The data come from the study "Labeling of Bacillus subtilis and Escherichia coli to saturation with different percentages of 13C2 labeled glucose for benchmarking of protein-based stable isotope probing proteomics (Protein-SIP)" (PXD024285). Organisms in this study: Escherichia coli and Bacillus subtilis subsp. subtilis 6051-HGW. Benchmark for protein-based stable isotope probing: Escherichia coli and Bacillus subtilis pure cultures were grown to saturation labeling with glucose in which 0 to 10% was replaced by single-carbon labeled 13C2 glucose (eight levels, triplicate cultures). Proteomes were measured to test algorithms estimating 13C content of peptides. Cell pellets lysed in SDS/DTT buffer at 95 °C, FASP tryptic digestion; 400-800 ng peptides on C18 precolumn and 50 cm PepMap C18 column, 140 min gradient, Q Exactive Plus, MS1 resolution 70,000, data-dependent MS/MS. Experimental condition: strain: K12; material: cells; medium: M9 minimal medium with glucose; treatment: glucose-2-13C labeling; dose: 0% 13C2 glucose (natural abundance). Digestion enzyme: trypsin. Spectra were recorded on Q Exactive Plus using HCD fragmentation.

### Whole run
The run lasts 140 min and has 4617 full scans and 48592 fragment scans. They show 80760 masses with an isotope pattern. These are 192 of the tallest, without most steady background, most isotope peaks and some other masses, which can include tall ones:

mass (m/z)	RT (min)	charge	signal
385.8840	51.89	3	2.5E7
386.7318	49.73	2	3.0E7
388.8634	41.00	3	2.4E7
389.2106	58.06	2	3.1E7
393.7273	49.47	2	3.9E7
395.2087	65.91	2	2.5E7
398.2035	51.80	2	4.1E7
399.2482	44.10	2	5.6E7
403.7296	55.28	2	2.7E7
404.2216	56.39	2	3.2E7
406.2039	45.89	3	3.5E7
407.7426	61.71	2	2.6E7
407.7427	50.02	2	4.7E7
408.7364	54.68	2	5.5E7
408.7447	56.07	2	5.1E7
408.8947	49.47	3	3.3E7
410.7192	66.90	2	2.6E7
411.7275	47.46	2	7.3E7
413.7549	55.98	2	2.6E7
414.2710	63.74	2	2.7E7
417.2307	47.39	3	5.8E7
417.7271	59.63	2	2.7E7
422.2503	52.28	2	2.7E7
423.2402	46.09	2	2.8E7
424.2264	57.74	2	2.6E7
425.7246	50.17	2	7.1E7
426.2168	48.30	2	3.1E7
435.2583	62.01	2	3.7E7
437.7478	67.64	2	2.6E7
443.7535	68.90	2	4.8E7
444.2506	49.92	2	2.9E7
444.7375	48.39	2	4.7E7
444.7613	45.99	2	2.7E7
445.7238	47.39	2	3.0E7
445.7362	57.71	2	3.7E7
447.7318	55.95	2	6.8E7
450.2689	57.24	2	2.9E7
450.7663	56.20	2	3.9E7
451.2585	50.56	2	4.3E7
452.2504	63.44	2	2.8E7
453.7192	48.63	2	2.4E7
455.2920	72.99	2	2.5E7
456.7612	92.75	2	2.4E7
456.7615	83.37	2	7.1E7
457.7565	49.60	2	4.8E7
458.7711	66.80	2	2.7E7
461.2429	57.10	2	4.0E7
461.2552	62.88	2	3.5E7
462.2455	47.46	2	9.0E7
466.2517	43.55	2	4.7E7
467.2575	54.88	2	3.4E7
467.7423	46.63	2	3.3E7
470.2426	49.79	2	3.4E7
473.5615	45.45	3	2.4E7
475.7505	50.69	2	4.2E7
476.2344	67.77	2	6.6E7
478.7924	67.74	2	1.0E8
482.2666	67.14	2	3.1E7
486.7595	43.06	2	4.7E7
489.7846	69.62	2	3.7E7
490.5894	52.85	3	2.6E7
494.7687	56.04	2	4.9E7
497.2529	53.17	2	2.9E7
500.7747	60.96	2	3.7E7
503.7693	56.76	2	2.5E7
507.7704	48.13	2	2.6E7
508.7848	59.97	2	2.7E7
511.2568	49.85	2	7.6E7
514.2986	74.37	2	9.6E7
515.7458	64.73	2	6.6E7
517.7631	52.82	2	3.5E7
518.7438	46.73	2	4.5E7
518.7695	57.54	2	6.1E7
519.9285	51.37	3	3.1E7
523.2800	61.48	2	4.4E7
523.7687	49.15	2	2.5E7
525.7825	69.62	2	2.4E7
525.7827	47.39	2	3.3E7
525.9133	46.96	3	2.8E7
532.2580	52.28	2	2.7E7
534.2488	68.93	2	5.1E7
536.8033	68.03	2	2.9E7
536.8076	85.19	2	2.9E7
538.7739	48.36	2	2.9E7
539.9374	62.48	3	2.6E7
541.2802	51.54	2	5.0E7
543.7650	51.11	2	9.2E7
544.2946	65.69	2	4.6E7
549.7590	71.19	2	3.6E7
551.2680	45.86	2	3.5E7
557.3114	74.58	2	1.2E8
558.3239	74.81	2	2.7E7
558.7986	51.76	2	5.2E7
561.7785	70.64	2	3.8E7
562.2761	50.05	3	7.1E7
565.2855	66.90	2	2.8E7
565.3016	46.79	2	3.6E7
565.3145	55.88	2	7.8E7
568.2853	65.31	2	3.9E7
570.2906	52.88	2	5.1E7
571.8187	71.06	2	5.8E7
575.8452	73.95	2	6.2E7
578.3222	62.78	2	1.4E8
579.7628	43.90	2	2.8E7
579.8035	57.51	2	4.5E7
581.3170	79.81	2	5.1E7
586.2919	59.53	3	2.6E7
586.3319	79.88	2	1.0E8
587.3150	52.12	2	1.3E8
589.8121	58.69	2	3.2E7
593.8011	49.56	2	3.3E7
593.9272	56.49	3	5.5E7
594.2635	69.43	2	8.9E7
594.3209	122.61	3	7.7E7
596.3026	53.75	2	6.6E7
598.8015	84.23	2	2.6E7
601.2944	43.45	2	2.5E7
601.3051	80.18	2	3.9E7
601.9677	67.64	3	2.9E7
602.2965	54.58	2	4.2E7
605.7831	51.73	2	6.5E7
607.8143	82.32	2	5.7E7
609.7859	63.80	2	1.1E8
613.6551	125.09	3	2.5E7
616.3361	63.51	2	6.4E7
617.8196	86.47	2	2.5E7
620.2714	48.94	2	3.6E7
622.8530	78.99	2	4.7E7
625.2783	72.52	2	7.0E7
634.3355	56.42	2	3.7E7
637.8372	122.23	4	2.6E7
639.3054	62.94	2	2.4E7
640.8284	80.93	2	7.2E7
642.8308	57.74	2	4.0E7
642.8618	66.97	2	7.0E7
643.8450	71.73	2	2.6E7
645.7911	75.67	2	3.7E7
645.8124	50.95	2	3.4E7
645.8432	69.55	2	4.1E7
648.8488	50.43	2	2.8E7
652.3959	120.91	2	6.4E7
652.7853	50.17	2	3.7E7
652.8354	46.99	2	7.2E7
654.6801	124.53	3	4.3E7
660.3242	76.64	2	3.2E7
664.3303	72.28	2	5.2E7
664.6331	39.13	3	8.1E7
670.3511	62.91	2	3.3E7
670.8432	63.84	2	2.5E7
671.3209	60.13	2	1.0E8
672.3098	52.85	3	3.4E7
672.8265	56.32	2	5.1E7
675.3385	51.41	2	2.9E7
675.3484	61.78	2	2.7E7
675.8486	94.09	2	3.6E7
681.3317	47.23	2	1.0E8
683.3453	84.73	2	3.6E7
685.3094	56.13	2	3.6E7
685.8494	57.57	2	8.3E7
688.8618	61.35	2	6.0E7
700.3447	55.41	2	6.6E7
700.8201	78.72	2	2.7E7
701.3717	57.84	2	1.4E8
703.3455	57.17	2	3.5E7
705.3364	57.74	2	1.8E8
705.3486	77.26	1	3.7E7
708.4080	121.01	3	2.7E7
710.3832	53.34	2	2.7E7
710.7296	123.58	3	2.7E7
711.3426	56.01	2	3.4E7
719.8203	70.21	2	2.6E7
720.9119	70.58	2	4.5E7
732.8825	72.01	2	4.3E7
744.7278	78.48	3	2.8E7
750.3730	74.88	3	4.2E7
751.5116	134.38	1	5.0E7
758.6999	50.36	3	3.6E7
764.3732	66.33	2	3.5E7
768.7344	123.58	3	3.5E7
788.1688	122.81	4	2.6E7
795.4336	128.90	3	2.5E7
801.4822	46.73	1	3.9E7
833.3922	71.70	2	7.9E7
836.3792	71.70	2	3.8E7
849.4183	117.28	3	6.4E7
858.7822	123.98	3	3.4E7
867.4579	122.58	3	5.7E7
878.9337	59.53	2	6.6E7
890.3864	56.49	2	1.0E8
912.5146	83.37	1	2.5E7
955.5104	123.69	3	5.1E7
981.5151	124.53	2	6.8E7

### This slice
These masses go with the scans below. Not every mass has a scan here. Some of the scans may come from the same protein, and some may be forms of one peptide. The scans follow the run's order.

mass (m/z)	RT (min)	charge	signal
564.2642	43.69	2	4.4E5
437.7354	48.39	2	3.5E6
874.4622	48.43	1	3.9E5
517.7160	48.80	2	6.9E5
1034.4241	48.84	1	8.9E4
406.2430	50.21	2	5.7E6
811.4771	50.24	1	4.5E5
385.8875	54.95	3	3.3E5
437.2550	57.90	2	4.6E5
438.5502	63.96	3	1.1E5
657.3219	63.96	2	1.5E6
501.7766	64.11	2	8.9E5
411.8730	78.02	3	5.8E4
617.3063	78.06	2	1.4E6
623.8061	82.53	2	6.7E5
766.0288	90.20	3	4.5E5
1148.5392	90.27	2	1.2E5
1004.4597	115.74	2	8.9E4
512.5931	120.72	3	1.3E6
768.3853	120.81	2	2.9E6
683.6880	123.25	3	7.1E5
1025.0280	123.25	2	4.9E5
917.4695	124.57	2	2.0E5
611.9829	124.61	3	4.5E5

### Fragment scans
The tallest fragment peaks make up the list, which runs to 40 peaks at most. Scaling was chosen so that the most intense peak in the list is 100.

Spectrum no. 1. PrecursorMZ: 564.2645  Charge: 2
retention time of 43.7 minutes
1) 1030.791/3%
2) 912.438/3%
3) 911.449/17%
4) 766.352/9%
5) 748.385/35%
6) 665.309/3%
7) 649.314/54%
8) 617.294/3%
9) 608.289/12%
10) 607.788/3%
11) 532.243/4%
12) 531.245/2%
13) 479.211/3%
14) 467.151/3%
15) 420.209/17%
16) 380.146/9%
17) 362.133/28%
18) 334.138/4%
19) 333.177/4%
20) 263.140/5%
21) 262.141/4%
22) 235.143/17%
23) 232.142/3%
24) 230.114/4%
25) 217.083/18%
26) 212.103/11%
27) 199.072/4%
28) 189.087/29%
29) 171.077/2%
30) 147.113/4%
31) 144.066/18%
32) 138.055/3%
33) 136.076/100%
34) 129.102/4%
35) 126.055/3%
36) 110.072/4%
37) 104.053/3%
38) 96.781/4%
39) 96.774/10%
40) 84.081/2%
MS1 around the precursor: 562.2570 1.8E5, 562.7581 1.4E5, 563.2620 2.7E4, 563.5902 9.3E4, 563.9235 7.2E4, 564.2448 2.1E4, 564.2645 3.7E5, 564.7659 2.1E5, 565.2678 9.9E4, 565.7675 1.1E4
Best candidate: DTYVTQSADK
Estimated probability: 99%
Source protein: Mating pair stabilization protein TraN (traN, P24082)
Assigned peaks:
- imm. K-NH3, 84.081
- y1-H2O, 129.102
- imm. Y, 136.076
- y1, 147.113
- a2, 189.087
- b2-H2O, 199.072
- int TQ-H2O, 212.103
- b2, 217.083
- int TQ, 230.114
- int YV-CO, 235.143
- y2, 262.141
- int YV, 263.140
- y3, 333.177
- b3-H2O, 362.133
- b3, 380.146
- y4, 420.209
- b4, 479.211
- y5-NH3, 531.245
- y6, 649.314
- y7, 748.385
- y8, 911.449

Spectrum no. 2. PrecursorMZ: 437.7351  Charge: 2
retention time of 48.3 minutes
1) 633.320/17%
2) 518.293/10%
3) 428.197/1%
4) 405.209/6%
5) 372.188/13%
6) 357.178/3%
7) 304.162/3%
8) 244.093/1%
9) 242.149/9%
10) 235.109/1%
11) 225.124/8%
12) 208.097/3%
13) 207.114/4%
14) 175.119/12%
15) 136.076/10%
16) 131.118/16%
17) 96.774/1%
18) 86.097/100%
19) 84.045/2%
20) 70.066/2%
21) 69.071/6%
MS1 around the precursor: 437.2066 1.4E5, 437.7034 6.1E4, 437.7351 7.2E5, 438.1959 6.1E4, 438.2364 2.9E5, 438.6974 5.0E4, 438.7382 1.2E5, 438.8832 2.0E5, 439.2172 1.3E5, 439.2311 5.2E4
Best candidate: IQDLTER
Estimated probability: 99%
Source protein: Peptide chain release factor 2 (prfB, P66024)
Assigned peaks:
- imm. E-H2O, 84.045
- imm. L/I, 86.097
- y1, 175.119
- b2-NH3, 225.124
- b2, 242.149
- int QD, 244.093
- y2, 304.162
- b3, 357.178
- y6-H2O²⁺, 372.188
- y3, 405.209
- y4, 518.293
- y5, 633.320

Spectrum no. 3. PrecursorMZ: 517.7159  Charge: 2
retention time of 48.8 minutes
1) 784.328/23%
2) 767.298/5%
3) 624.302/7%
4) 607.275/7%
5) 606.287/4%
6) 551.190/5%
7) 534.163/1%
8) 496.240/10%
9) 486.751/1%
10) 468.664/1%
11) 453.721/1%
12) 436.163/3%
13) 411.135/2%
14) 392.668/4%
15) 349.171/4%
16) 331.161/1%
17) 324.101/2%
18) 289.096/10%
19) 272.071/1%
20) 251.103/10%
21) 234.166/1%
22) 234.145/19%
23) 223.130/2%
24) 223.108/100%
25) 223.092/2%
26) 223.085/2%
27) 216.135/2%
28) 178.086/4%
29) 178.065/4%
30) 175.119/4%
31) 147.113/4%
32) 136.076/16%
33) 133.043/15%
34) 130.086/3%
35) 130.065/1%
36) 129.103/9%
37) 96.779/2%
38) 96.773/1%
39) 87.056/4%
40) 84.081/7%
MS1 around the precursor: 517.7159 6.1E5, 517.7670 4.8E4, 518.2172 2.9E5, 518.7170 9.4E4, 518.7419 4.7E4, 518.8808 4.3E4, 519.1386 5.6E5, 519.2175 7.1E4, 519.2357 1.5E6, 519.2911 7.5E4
Best candidate: SYC[Carbamidomethyl]QFDSK
Estimated probability: 99%
Source protein: Mating pair stabilization protein TraN (traN, P24082)
Assigned peaks:
- imm. K-NH3, 84.081
- y1-H2O, 129.103
- y1-NH3, 130.086
- imm. C(cam), 133.043
- imm. Y, 136.076
- y1, 147.113
- y2-H2O, 216.135
- a2, 223.108
- y2, 234.145
- b2, 251.103
- int C[Carbamidomethyl]Q, 289.096
- int YC[Carbamidomethyl], 324.101
- y3-H2O, 331.161
- y3, 349.171
- y6²⁺, 392.668
- b3, 411.135
- int C[Carbamidomethyl]QF, 436.163
- y4, 496.240
- int C[Carbamidomethyl]QFD, 551.190
- y5-H2O, 606.287
- y5-NH3, 607.275
- y5, 624.302
- y6-NH3, 767.298
- y6, 784.328

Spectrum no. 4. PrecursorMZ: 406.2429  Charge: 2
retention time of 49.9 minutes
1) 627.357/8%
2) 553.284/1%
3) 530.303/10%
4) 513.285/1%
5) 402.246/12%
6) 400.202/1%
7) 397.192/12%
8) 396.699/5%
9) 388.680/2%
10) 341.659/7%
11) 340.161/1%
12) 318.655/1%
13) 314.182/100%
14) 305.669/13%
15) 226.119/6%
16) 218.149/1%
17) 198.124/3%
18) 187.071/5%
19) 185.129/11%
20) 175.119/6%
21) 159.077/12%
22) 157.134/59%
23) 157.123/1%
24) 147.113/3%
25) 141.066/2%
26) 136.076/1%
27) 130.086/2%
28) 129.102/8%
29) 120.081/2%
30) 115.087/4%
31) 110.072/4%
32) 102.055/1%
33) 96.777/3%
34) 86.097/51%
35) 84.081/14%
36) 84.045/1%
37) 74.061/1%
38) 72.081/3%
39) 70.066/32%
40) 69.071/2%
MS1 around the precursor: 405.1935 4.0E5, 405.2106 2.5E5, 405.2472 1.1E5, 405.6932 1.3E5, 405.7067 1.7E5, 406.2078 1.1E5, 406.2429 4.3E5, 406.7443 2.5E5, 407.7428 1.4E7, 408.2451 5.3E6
Best candidate: AIPNQLR
Estimated probability: 45%
Runners-up: anything else (prob. 55%)
Source protein: DUF3850 domain-containing protein (P5633_00820, A0AAX3RPM3, Bacillus subtilis), if the peptide is right
Assigned peaks:
- imm. P, 70.066
- imm. Q-NH3, 84.045
- imm. L/I, 86.097
- a2, 157.134
- y1, 175.119
- b2, 185.129
- y5-NH3²⁺, 305.669
- y5²⁺, 314.182
- int PNQ, 340.161
- y4, 530.303
- y5, 627.357

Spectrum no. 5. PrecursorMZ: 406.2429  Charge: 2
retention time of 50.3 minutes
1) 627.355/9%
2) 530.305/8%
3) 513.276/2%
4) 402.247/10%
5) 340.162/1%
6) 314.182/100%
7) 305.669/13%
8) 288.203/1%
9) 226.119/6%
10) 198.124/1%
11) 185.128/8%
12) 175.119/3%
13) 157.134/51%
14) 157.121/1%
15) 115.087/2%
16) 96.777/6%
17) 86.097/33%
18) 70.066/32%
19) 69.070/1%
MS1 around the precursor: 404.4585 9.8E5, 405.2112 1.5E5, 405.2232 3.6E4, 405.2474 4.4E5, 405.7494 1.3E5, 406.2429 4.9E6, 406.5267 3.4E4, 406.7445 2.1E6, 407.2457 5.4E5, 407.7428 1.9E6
Best candidate: AIPNQLR
Estimated probability: 95%
Source protein: DUF3850 domain-containing protein (P5633_00820, A0AAX3RPM3, Bacillus subtilis)
Assigned peaks:
- imm. P, 70.066
- imm. L/I, 86.097
- a2, 157.134
- y1, 175.119
- b2, 185.128
- y2, 288.203
- y5-NH3²⁺, 305.669
- y5²⁺, 314.182
- int PNQ, 340.162
- y4-NH3, 513.276
- y4, 530.305
- y5, 627.355

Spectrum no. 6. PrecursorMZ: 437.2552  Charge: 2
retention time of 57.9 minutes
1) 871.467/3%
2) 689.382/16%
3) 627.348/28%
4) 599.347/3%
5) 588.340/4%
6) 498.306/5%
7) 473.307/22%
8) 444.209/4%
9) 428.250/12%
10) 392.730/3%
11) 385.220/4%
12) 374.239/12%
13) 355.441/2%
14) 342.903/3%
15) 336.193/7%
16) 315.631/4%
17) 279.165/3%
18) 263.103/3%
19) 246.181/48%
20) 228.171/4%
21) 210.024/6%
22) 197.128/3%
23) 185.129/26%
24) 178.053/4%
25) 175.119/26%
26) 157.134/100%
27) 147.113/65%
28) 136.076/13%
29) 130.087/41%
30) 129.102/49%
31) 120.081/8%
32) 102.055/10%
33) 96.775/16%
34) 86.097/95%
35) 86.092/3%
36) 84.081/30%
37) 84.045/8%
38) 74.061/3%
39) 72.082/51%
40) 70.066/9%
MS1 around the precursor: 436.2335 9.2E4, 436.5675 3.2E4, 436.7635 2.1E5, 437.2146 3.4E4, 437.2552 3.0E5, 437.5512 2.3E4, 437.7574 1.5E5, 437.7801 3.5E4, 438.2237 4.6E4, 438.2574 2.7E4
Best candidate: ALTDVGAVK
Estimated probability: 99%
Source protein: Ribosomal RNA large subunit methyltransferase F (rlmF, Q8X7W6)
Assigned peaks:
- imm. V, 72.082
- imm. T, 74.061
- imm. K-NH3, 84.081
- imm. L/I, 86.097
- y1-H2O, 129.102
- y1-NH3, 130.087
- y1, 147.113
- a2, 157.134
- b2, 185.129
- y2-H2O, 228.171
- y2, 246.181
- y7-H2O²⁺, 336.193
- y4, 374.239
- y8-H2O²⁺, 392.730
- precursor-H2O²⁺, 428.250
- y5, 473.307
- y6, 588.340
- y7, 689.382

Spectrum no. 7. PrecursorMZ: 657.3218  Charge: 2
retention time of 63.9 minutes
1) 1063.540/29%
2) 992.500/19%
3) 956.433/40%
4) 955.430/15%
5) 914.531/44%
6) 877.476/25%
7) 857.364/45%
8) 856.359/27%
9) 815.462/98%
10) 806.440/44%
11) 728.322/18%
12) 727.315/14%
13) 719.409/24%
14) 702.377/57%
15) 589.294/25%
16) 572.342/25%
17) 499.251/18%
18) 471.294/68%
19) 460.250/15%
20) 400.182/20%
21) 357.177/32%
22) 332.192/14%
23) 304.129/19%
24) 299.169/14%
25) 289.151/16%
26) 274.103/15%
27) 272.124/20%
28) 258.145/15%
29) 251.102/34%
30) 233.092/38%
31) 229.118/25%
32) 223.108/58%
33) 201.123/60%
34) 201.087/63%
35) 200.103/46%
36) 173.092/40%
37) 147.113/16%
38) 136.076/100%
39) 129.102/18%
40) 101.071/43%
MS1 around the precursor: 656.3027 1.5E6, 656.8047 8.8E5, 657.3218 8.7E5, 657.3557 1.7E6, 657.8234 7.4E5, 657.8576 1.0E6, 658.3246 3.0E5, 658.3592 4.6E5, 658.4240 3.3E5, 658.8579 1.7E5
Best candidate: YSADASFTPVQK
Estimated probability: 99%
Source protein: Mating pair stabilization protein TraN (traN, P24082)
Assigned peaks:
- imm. Q, 101.071
- y1-H2O, 129.102
- imm. Y, 136.076
- y1, 147.113
- a2, 223.108
- b2-H2O, 233.092
- b2, 251.102
- y2-NH3, 258.145
- int SAD, 274.103
- b3-H2O, 304.129
- y4, 471.294
- y5, 572.342
- y6-NH3, 702.377
- y6, 719.409
- y7, 806.440
- y8, 877.476
- y9, 992.500
- y10, 1063.540
Likely also present: AEAQVIIEQANK (2+, m/z 657.36): b2 201.087, b3 272.124, y3 332.192, b4 400.182, y4 460.250, b5 499.251, y5 589.294, y7 815.462, y8 914.531

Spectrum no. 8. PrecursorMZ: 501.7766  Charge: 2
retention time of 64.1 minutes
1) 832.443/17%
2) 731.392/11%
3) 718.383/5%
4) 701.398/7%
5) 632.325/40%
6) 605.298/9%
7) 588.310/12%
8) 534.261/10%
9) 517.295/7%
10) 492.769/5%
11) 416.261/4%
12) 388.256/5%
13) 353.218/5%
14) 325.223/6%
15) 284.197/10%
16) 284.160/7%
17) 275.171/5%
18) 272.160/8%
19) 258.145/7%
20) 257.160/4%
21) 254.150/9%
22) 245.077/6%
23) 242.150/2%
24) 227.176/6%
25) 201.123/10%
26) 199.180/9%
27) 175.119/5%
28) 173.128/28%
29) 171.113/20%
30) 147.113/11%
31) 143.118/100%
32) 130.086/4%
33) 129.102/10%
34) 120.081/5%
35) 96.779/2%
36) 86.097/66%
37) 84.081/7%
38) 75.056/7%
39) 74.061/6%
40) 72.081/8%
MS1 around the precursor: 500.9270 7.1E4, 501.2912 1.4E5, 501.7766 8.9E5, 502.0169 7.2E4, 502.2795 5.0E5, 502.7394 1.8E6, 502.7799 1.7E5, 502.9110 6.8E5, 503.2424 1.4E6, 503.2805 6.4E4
Best candidate: GITVDELQK
Estimated probability: 99%
Source protein: Mating pair stabilization protein TraN (traN, P24082)
Assigned peaks:
- imm. V, 72.081
- imm. T, 74.061
- imm. K-NH3, 84.081
- imm. L/I, 86.097
- y1-H2O, 129.102
- y1-NH3, 130.086
- a2, 143.118
- y1, 147.113
- b2, 171.113
- int TV-CO, 173.128
- int TV, 201.123
- int LQ, 242.150
- int DE, 245.077
- b3-H2O, 254.150
- y2-H2O, 257.160
- y2-NH3, 258.145
- b3, 272.160
- y2, 275.171
- b4-H2O, 353.218
- y3, 388.256
- precursor-H2O²⁺, 492.769
- y4, 517.295
- y5, 632.325
- y6, 731.392
- y7, 832.443
Likely also present: GIILAGGSGTR (2+, m/z 501.29): y1 175.119, b3 284.197, y6 534.261, y7 605.298, y8 718.383

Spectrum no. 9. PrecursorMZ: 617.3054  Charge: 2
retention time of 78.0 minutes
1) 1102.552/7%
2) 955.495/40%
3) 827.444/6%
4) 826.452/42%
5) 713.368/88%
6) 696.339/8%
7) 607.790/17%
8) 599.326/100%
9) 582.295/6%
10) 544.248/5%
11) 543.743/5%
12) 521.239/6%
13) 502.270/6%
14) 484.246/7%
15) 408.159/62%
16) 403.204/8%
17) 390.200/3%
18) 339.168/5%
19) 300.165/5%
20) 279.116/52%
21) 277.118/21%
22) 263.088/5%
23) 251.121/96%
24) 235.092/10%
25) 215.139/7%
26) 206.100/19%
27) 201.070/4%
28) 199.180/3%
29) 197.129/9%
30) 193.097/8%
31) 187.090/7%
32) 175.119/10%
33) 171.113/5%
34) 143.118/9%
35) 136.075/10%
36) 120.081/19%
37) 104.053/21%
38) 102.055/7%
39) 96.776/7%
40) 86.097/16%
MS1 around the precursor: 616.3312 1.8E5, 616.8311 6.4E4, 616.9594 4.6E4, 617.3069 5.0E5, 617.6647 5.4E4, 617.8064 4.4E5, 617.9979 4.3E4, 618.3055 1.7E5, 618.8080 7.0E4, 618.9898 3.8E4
Best candidate: MFEINPVNNR
Estimated probability: 99%
Source protein: Peptide chain release factor 2 (prfB, P66024)
Assigned peaks:
- imm. L/I, 86.097
- imm. E, 102.055
- imm. M, 104.053
- imm. F, 120.081
- y1, 175.119
- int PV, 197.129
- a2, 251.121
- int FE, 277.118
- b2, 279.116
- y5²⁺, 300.165
- int FEI, 390.200
- y3, 403.204
- b3, 408.159
- y4, 502.270
- b4, 521.239
- y5-NH3, 582.295
- y5, 599.326
- y6-NH3, 696.339
- y6, 713.368
- y7, 826.452
- y8, 955.495

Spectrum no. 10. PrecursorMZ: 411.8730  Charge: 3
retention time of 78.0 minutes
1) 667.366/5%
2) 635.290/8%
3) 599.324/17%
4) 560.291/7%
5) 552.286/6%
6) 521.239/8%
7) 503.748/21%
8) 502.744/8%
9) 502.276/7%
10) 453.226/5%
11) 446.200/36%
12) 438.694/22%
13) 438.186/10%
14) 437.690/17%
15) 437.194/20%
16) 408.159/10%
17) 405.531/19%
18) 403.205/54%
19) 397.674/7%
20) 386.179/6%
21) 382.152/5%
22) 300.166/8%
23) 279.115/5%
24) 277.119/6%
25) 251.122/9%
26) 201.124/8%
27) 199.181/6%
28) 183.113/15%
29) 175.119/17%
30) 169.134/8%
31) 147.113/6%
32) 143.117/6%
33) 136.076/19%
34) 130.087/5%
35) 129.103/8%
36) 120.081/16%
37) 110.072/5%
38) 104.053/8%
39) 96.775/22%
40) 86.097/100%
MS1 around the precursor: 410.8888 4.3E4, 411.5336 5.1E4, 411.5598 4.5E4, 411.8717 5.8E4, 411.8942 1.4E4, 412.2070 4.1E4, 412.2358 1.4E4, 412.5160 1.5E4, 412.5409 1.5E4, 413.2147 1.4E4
Same neutral mass as scan 9, at another charge and at about the same time. Shared peaks include scan 9's b2, b3, b4, y1, y3, y4, y5 and y5²⁺.
Best candidate: MFEINPVNNR
Estimated probability: 99%
Source protein: Peptide chain release factor 2 (prfB, P66024)
Assigned peaks:
- imm. L/I, 86.097
- imm. M, 104.053
- imm. F, 120.081
- y1, 175.119
- a2, 251.122
- int FE, 277.119
- b2, 279.115
- y5²⁺, 300.166
- y3-NH3, 386.179
- y3, 403.205
- b3, 408.159
- y4, 502.276
- b4, 521.239
- y5, 599.324
- b5, 635.290

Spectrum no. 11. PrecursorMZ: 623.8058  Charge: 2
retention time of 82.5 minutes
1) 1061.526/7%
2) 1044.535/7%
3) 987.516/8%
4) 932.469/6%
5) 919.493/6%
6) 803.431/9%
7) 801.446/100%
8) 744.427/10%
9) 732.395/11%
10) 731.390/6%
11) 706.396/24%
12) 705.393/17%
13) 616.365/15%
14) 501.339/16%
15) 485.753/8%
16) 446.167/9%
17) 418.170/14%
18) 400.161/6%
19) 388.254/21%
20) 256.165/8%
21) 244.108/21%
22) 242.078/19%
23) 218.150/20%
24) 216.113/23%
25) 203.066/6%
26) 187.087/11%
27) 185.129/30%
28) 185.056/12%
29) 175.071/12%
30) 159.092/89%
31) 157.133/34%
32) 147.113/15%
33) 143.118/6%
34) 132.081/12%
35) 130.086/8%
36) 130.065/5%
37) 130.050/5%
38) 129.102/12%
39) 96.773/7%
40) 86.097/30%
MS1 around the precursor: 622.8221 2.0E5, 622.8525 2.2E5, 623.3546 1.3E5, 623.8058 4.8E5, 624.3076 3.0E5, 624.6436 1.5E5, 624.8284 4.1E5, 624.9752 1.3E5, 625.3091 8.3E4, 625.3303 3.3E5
Best candidate: DSGWGQDIGLAK
Estimated probability: 99%
Source protein: Mating pair stabilization protein TraN (traN, P24082)
Assigned peaks:
- imm. L/I, 86.097
- y1-H2O, 129.102
- y1-NH3, 130.086
- y1, 147.113
- int LA-CO, 157.133
- imm. W, 159.092
- a2, 175.071
- b2-H2O, 185.056
- int LA, 185.129
- b2, 203.066
- int GW-CO, 216.113
- y2, 218.150
- b3-H2O, 242.078
- int GW, 244.108
- y4, 388.254
- a4, 418.170
- b4, 446.167
- y9-NH3²⁺, 485.753
- y5, 501.339
- y6, 616.365
- y7, 744.427
- y8, 801.446
- y9, 987.516

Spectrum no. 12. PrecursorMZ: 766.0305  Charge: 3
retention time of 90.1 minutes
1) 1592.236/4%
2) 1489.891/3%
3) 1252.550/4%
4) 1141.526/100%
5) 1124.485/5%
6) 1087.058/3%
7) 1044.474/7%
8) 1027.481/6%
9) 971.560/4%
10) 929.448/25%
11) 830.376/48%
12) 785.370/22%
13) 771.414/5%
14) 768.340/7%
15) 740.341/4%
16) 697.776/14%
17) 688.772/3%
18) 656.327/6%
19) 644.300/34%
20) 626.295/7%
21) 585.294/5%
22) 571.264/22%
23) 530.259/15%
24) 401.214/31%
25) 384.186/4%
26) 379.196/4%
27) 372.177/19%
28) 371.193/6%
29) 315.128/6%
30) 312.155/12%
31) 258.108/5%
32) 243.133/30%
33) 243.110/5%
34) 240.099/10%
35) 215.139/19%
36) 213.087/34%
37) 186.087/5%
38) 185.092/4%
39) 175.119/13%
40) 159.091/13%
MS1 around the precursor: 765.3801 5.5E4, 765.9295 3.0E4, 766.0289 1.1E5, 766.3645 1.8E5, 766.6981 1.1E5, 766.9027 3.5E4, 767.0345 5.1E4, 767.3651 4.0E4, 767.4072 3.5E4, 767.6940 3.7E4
Best candidate: LEEVNAELEQPDVWNEPER
Estimated probability: 99%
Source protein: Peptide chain release factor 2 (prfB, P66024)
Assigned peaks:
- imm. W, 159.091
- y1, 175.119
- int PD-CO, 185.092
- int NA, 186.087
- int PD, 213.087
- a2, 215.139
- int EQ-H2O, 240.099
- b2, 243.133
- int EQ, 258.108
- int PDV, 312.155
- int NAE, 315.128
- int LEQ, 371.193
- b3, 372.177
- y3-NH3, 384.186
- y3, 401.214
- y4, 530.259
- y9²⁺, 571.264
- b5, 585.294
- y5-H2O, 626.295
- y5, 644.300
- b6, 656.327
- b7-NH3, 768.340
- b7, 785.370
- y6, 830.376
- y7, 929.448
- b9, 1027.481
- y8, 1044.474
- y9-NH3, 1124.485
- y9, 1141.526
- y10-NH3, 1252.550

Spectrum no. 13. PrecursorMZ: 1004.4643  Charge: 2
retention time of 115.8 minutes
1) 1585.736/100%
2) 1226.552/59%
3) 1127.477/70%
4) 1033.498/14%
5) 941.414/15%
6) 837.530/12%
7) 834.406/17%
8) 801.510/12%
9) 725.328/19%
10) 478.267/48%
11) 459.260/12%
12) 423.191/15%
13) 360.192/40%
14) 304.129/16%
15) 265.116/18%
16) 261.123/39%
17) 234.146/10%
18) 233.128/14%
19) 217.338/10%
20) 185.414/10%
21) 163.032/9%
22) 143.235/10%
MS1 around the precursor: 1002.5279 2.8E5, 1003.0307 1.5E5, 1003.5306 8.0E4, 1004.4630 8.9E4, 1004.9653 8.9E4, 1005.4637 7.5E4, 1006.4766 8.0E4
Best candidate: ASYTPYVVWSESC[Carbamidomethyl]PFSK
Estimated probability: 90%
Source protein: Mating pair stabilization protein TraN (traN, P24082)
Assigned peaks:
- int PY-CO, 233.128
- y2, 234.146
- int PY, 261.123
- b3-H2O, 304.129
- int PYV, 360.192
- b4, 423.191
- int PYVV, 459.260
- y4, 478.267
- y6, 725.328
- y8, 941.414
- y9, 1127.477
- y10, 1226.552
- y13, 1585.736

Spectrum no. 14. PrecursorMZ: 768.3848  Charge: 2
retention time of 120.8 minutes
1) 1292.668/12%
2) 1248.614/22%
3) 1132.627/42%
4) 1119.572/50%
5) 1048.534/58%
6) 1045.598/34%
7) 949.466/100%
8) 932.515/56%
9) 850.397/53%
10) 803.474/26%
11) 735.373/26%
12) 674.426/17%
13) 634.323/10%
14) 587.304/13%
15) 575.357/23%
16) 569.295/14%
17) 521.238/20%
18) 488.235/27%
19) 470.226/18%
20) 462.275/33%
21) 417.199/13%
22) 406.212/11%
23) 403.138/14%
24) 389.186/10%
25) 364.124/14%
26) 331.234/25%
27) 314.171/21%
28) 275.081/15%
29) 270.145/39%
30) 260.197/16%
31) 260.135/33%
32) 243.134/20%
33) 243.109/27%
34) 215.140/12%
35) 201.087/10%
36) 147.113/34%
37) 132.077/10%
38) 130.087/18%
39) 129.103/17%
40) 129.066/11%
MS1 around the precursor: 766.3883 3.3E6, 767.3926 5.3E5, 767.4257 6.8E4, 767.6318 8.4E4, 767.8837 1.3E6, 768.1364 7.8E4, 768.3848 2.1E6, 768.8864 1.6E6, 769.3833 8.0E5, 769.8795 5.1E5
Best candidate: SSLEAVVDTLDQMK
Estimated probability: 99%
Source protein: Peptide chain release factor 2 (prfB, P66024)
Assigned peaks:
- y1-H2O, 129.103
- y1-NH3, 130.087
- y1, 147.113
- int EA, 201.087
- int TL, 215.140
- int LE, 243.134
- b3-H2O, 270.145
- int LEA, 314.171
- y3-NH3, 389.186
- y3, 406.212
- b4, 417.199
- b5-H2O, 470.226
- b5, 488.235
- y4, 521.238
- b6-H2O, 569.295
- b6, 587.304
- y5, 634.323
- y6, 735.373
- y7, 850.397
- y8, 949.466
- y9, 1048.534
- y10, 1119.572
- y11, 1248.614

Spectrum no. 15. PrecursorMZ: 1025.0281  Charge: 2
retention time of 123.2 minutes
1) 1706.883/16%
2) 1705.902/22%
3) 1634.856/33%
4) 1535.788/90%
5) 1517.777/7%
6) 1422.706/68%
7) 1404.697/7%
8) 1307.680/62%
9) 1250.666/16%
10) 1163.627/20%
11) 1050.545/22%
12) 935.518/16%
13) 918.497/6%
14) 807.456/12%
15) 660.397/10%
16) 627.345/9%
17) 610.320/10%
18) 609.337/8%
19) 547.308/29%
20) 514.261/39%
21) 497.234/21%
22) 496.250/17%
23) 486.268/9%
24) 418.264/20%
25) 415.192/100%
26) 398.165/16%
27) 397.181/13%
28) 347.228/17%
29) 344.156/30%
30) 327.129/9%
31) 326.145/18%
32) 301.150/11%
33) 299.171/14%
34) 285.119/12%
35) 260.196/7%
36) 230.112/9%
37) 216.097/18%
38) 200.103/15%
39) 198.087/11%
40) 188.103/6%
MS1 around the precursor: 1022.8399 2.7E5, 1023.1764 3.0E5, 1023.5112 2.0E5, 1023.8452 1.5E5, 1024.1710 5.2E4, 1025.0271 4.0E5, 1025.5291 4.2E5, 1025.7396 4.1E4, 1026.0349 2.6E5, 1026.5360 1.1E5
Best candidate: NTQAVLDGSLDQFIEASLK
Estimated probability: 99%
Source protein: Peptide chain release factor 2 (prfB, P66024)
Assigned peaks:
- a2, 188.103
- b2-H2O, 198.087
- int QA, 200.103
- b2, 216.097
- int TQ, 230.112
- y2, 260.196
- int QAV, 299.171
- int TQA, 301.150
- b3-H2O, 326.145
- b3-NH3, 327.129
- b3, 344.156
- y3, 347.228
- b4-H2O, 397.181
- b4-NH3, 398.165
- b4, 415.192
- y4, 418.264
- a5, 486.268
- b5-H2O, 496.250
- b5-NH3, 497.234
- b5, 514.261
- y5, 547.308
- b6-H2O, 609.337
- b6-NH3, 610.320
- b6, 627.345
- y6, 660.397
- y7, 807.456
- y8-NH3, 918.497
- y8, 935.518
- y9, 1050.545
- y10, 1163.627
- y11, 1250.666
- y12, 1307.680
- y13-H2O, 1404.697
- y13, 1422.706
- y14-H2O, 1517.777
- y14, 1535.788
- y15, 1634.856
- y16, 1705.902

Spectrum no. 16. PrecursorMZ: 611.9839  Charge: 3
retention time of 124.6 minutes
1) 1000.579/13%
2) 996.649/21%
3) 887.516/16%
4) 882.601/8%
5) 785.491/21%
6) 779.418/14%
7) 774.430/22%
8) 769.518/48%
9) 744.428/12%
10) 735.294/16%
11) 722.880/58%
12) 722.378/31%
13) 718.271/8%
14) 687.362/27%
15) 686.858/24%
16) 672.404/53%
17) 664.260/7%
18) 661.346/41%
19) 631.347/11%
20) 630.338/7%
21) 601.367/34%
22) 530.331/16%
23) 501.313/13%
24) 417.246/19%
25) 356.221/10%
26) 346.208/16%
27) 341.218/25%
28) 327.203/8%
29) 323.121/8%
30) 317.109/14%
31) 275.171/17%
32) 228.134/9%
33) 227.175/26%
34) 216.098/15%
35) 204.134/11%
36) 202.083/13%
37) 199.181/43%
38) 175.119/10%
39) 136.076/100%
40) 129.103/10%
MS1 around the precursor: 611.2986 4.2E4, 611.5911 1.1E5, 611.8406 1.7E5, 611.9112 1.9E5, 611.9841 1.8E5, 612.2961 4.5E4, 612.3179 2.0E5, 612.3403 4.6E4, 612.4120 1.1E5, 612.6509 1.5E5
Best candidate: SNDFAEAVSQLAALAAAGK
Estimated probability: 99%
Source protein: Mating pair stabilization protein TraN (traN, P24082)
Assigned peaks:
- y1-H2O, 129.103
- b2, 202.083
- y2, 204.134
- y3, 275.171
- b3, 317.109
- int AALA, 327.203
- y4, 346.208
- y5, 417.246
- y6, 530.331
- y7, 601.367
- b6, 664.260
- y8, 672.404
- b7-NH3, 718.271
- b7, 735.294
- y9, 785.491
- y11, 1000.579

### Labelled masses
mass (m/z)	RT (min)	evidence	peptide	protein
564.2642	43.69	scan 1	DTYVTQSADK	traN
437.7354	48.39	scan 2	IQDLTER	prfB
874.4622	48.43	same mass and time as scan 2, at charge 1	IQDLTER	prfB
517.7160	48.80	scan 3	SYC[Carbamidomethyl]QFDSK	traN
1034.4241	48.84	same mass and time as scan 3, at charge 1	SYC[Carbamidomethyl]QFDSK	traN
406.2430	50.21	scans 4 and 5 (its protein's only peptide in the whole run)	AIPNQLR	DUF3850 domain-containing protein (A0AAX3RPM3) (rests on one peptide)
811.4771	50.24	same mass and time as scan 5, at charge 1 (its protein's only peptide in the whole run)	AIPNQLR	DUF3850 domain-containing protein (A0AAX3RPM3) (rests on one peptide)
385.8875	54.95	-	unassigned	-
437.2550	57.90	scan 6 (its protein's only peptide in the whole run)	ALTDVGAVK	rlmF (rests on one peptide)
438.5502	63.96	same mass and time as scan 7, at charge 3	YSADASFTPVQK	traN
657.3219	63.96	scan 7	YSADASFTPVQK	traN
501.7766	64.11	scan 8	GITVDELQK	traN
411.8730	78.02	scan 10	MFEINPVNNR	prfB
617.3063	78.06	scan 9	MFEINPVNNR	prfB
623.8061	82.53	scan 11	DSGWGQDIGLAK	traN
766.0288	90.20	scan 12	LEEVNAELEQPDVWNEPER	prfB
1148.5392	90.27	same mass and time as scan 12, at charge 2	LEEVNAELEQPDVWNEPER	prfB
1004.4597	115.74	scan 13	ASYTPYVVWSESC[Carbamidomethyl]PFSK	traN
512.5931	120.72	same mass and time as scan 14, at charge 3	SSLEAVVDTLDQMK	prfB
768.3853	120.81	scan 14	SSLEAVVDTLDQMK	prfB
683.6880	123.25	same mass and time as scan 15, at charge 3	NTQAVLDGSLDQFIEASLK	prfB
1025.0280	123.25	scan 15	NTQAVLDGSLDQFIEASLK	prfB
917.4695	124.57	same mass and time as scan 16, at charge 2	SNDFAEAVSQLAALAAAGK	traN
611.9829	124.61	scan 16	SNDFAEAVSQLAALAAAGK	traN

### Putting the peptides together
- Scans 1, 3, 7, 8, 11, 13 and 16: 7 peptides of Mating pair stabilization protein TraN (traN, P24082). These scans cover residues 237-248, 286-302, 339-348, 415-433, 466-477, 515-522 and 550-558 of its 602 residues.
- Scans 2, 9, 10, 12, 14 and 15: 5 peptides of Peptide chain release factor 2 (prfB, P66024). These scans cover residues 1-17, 34-52, 61-74 and 344-362 of its 365 residues.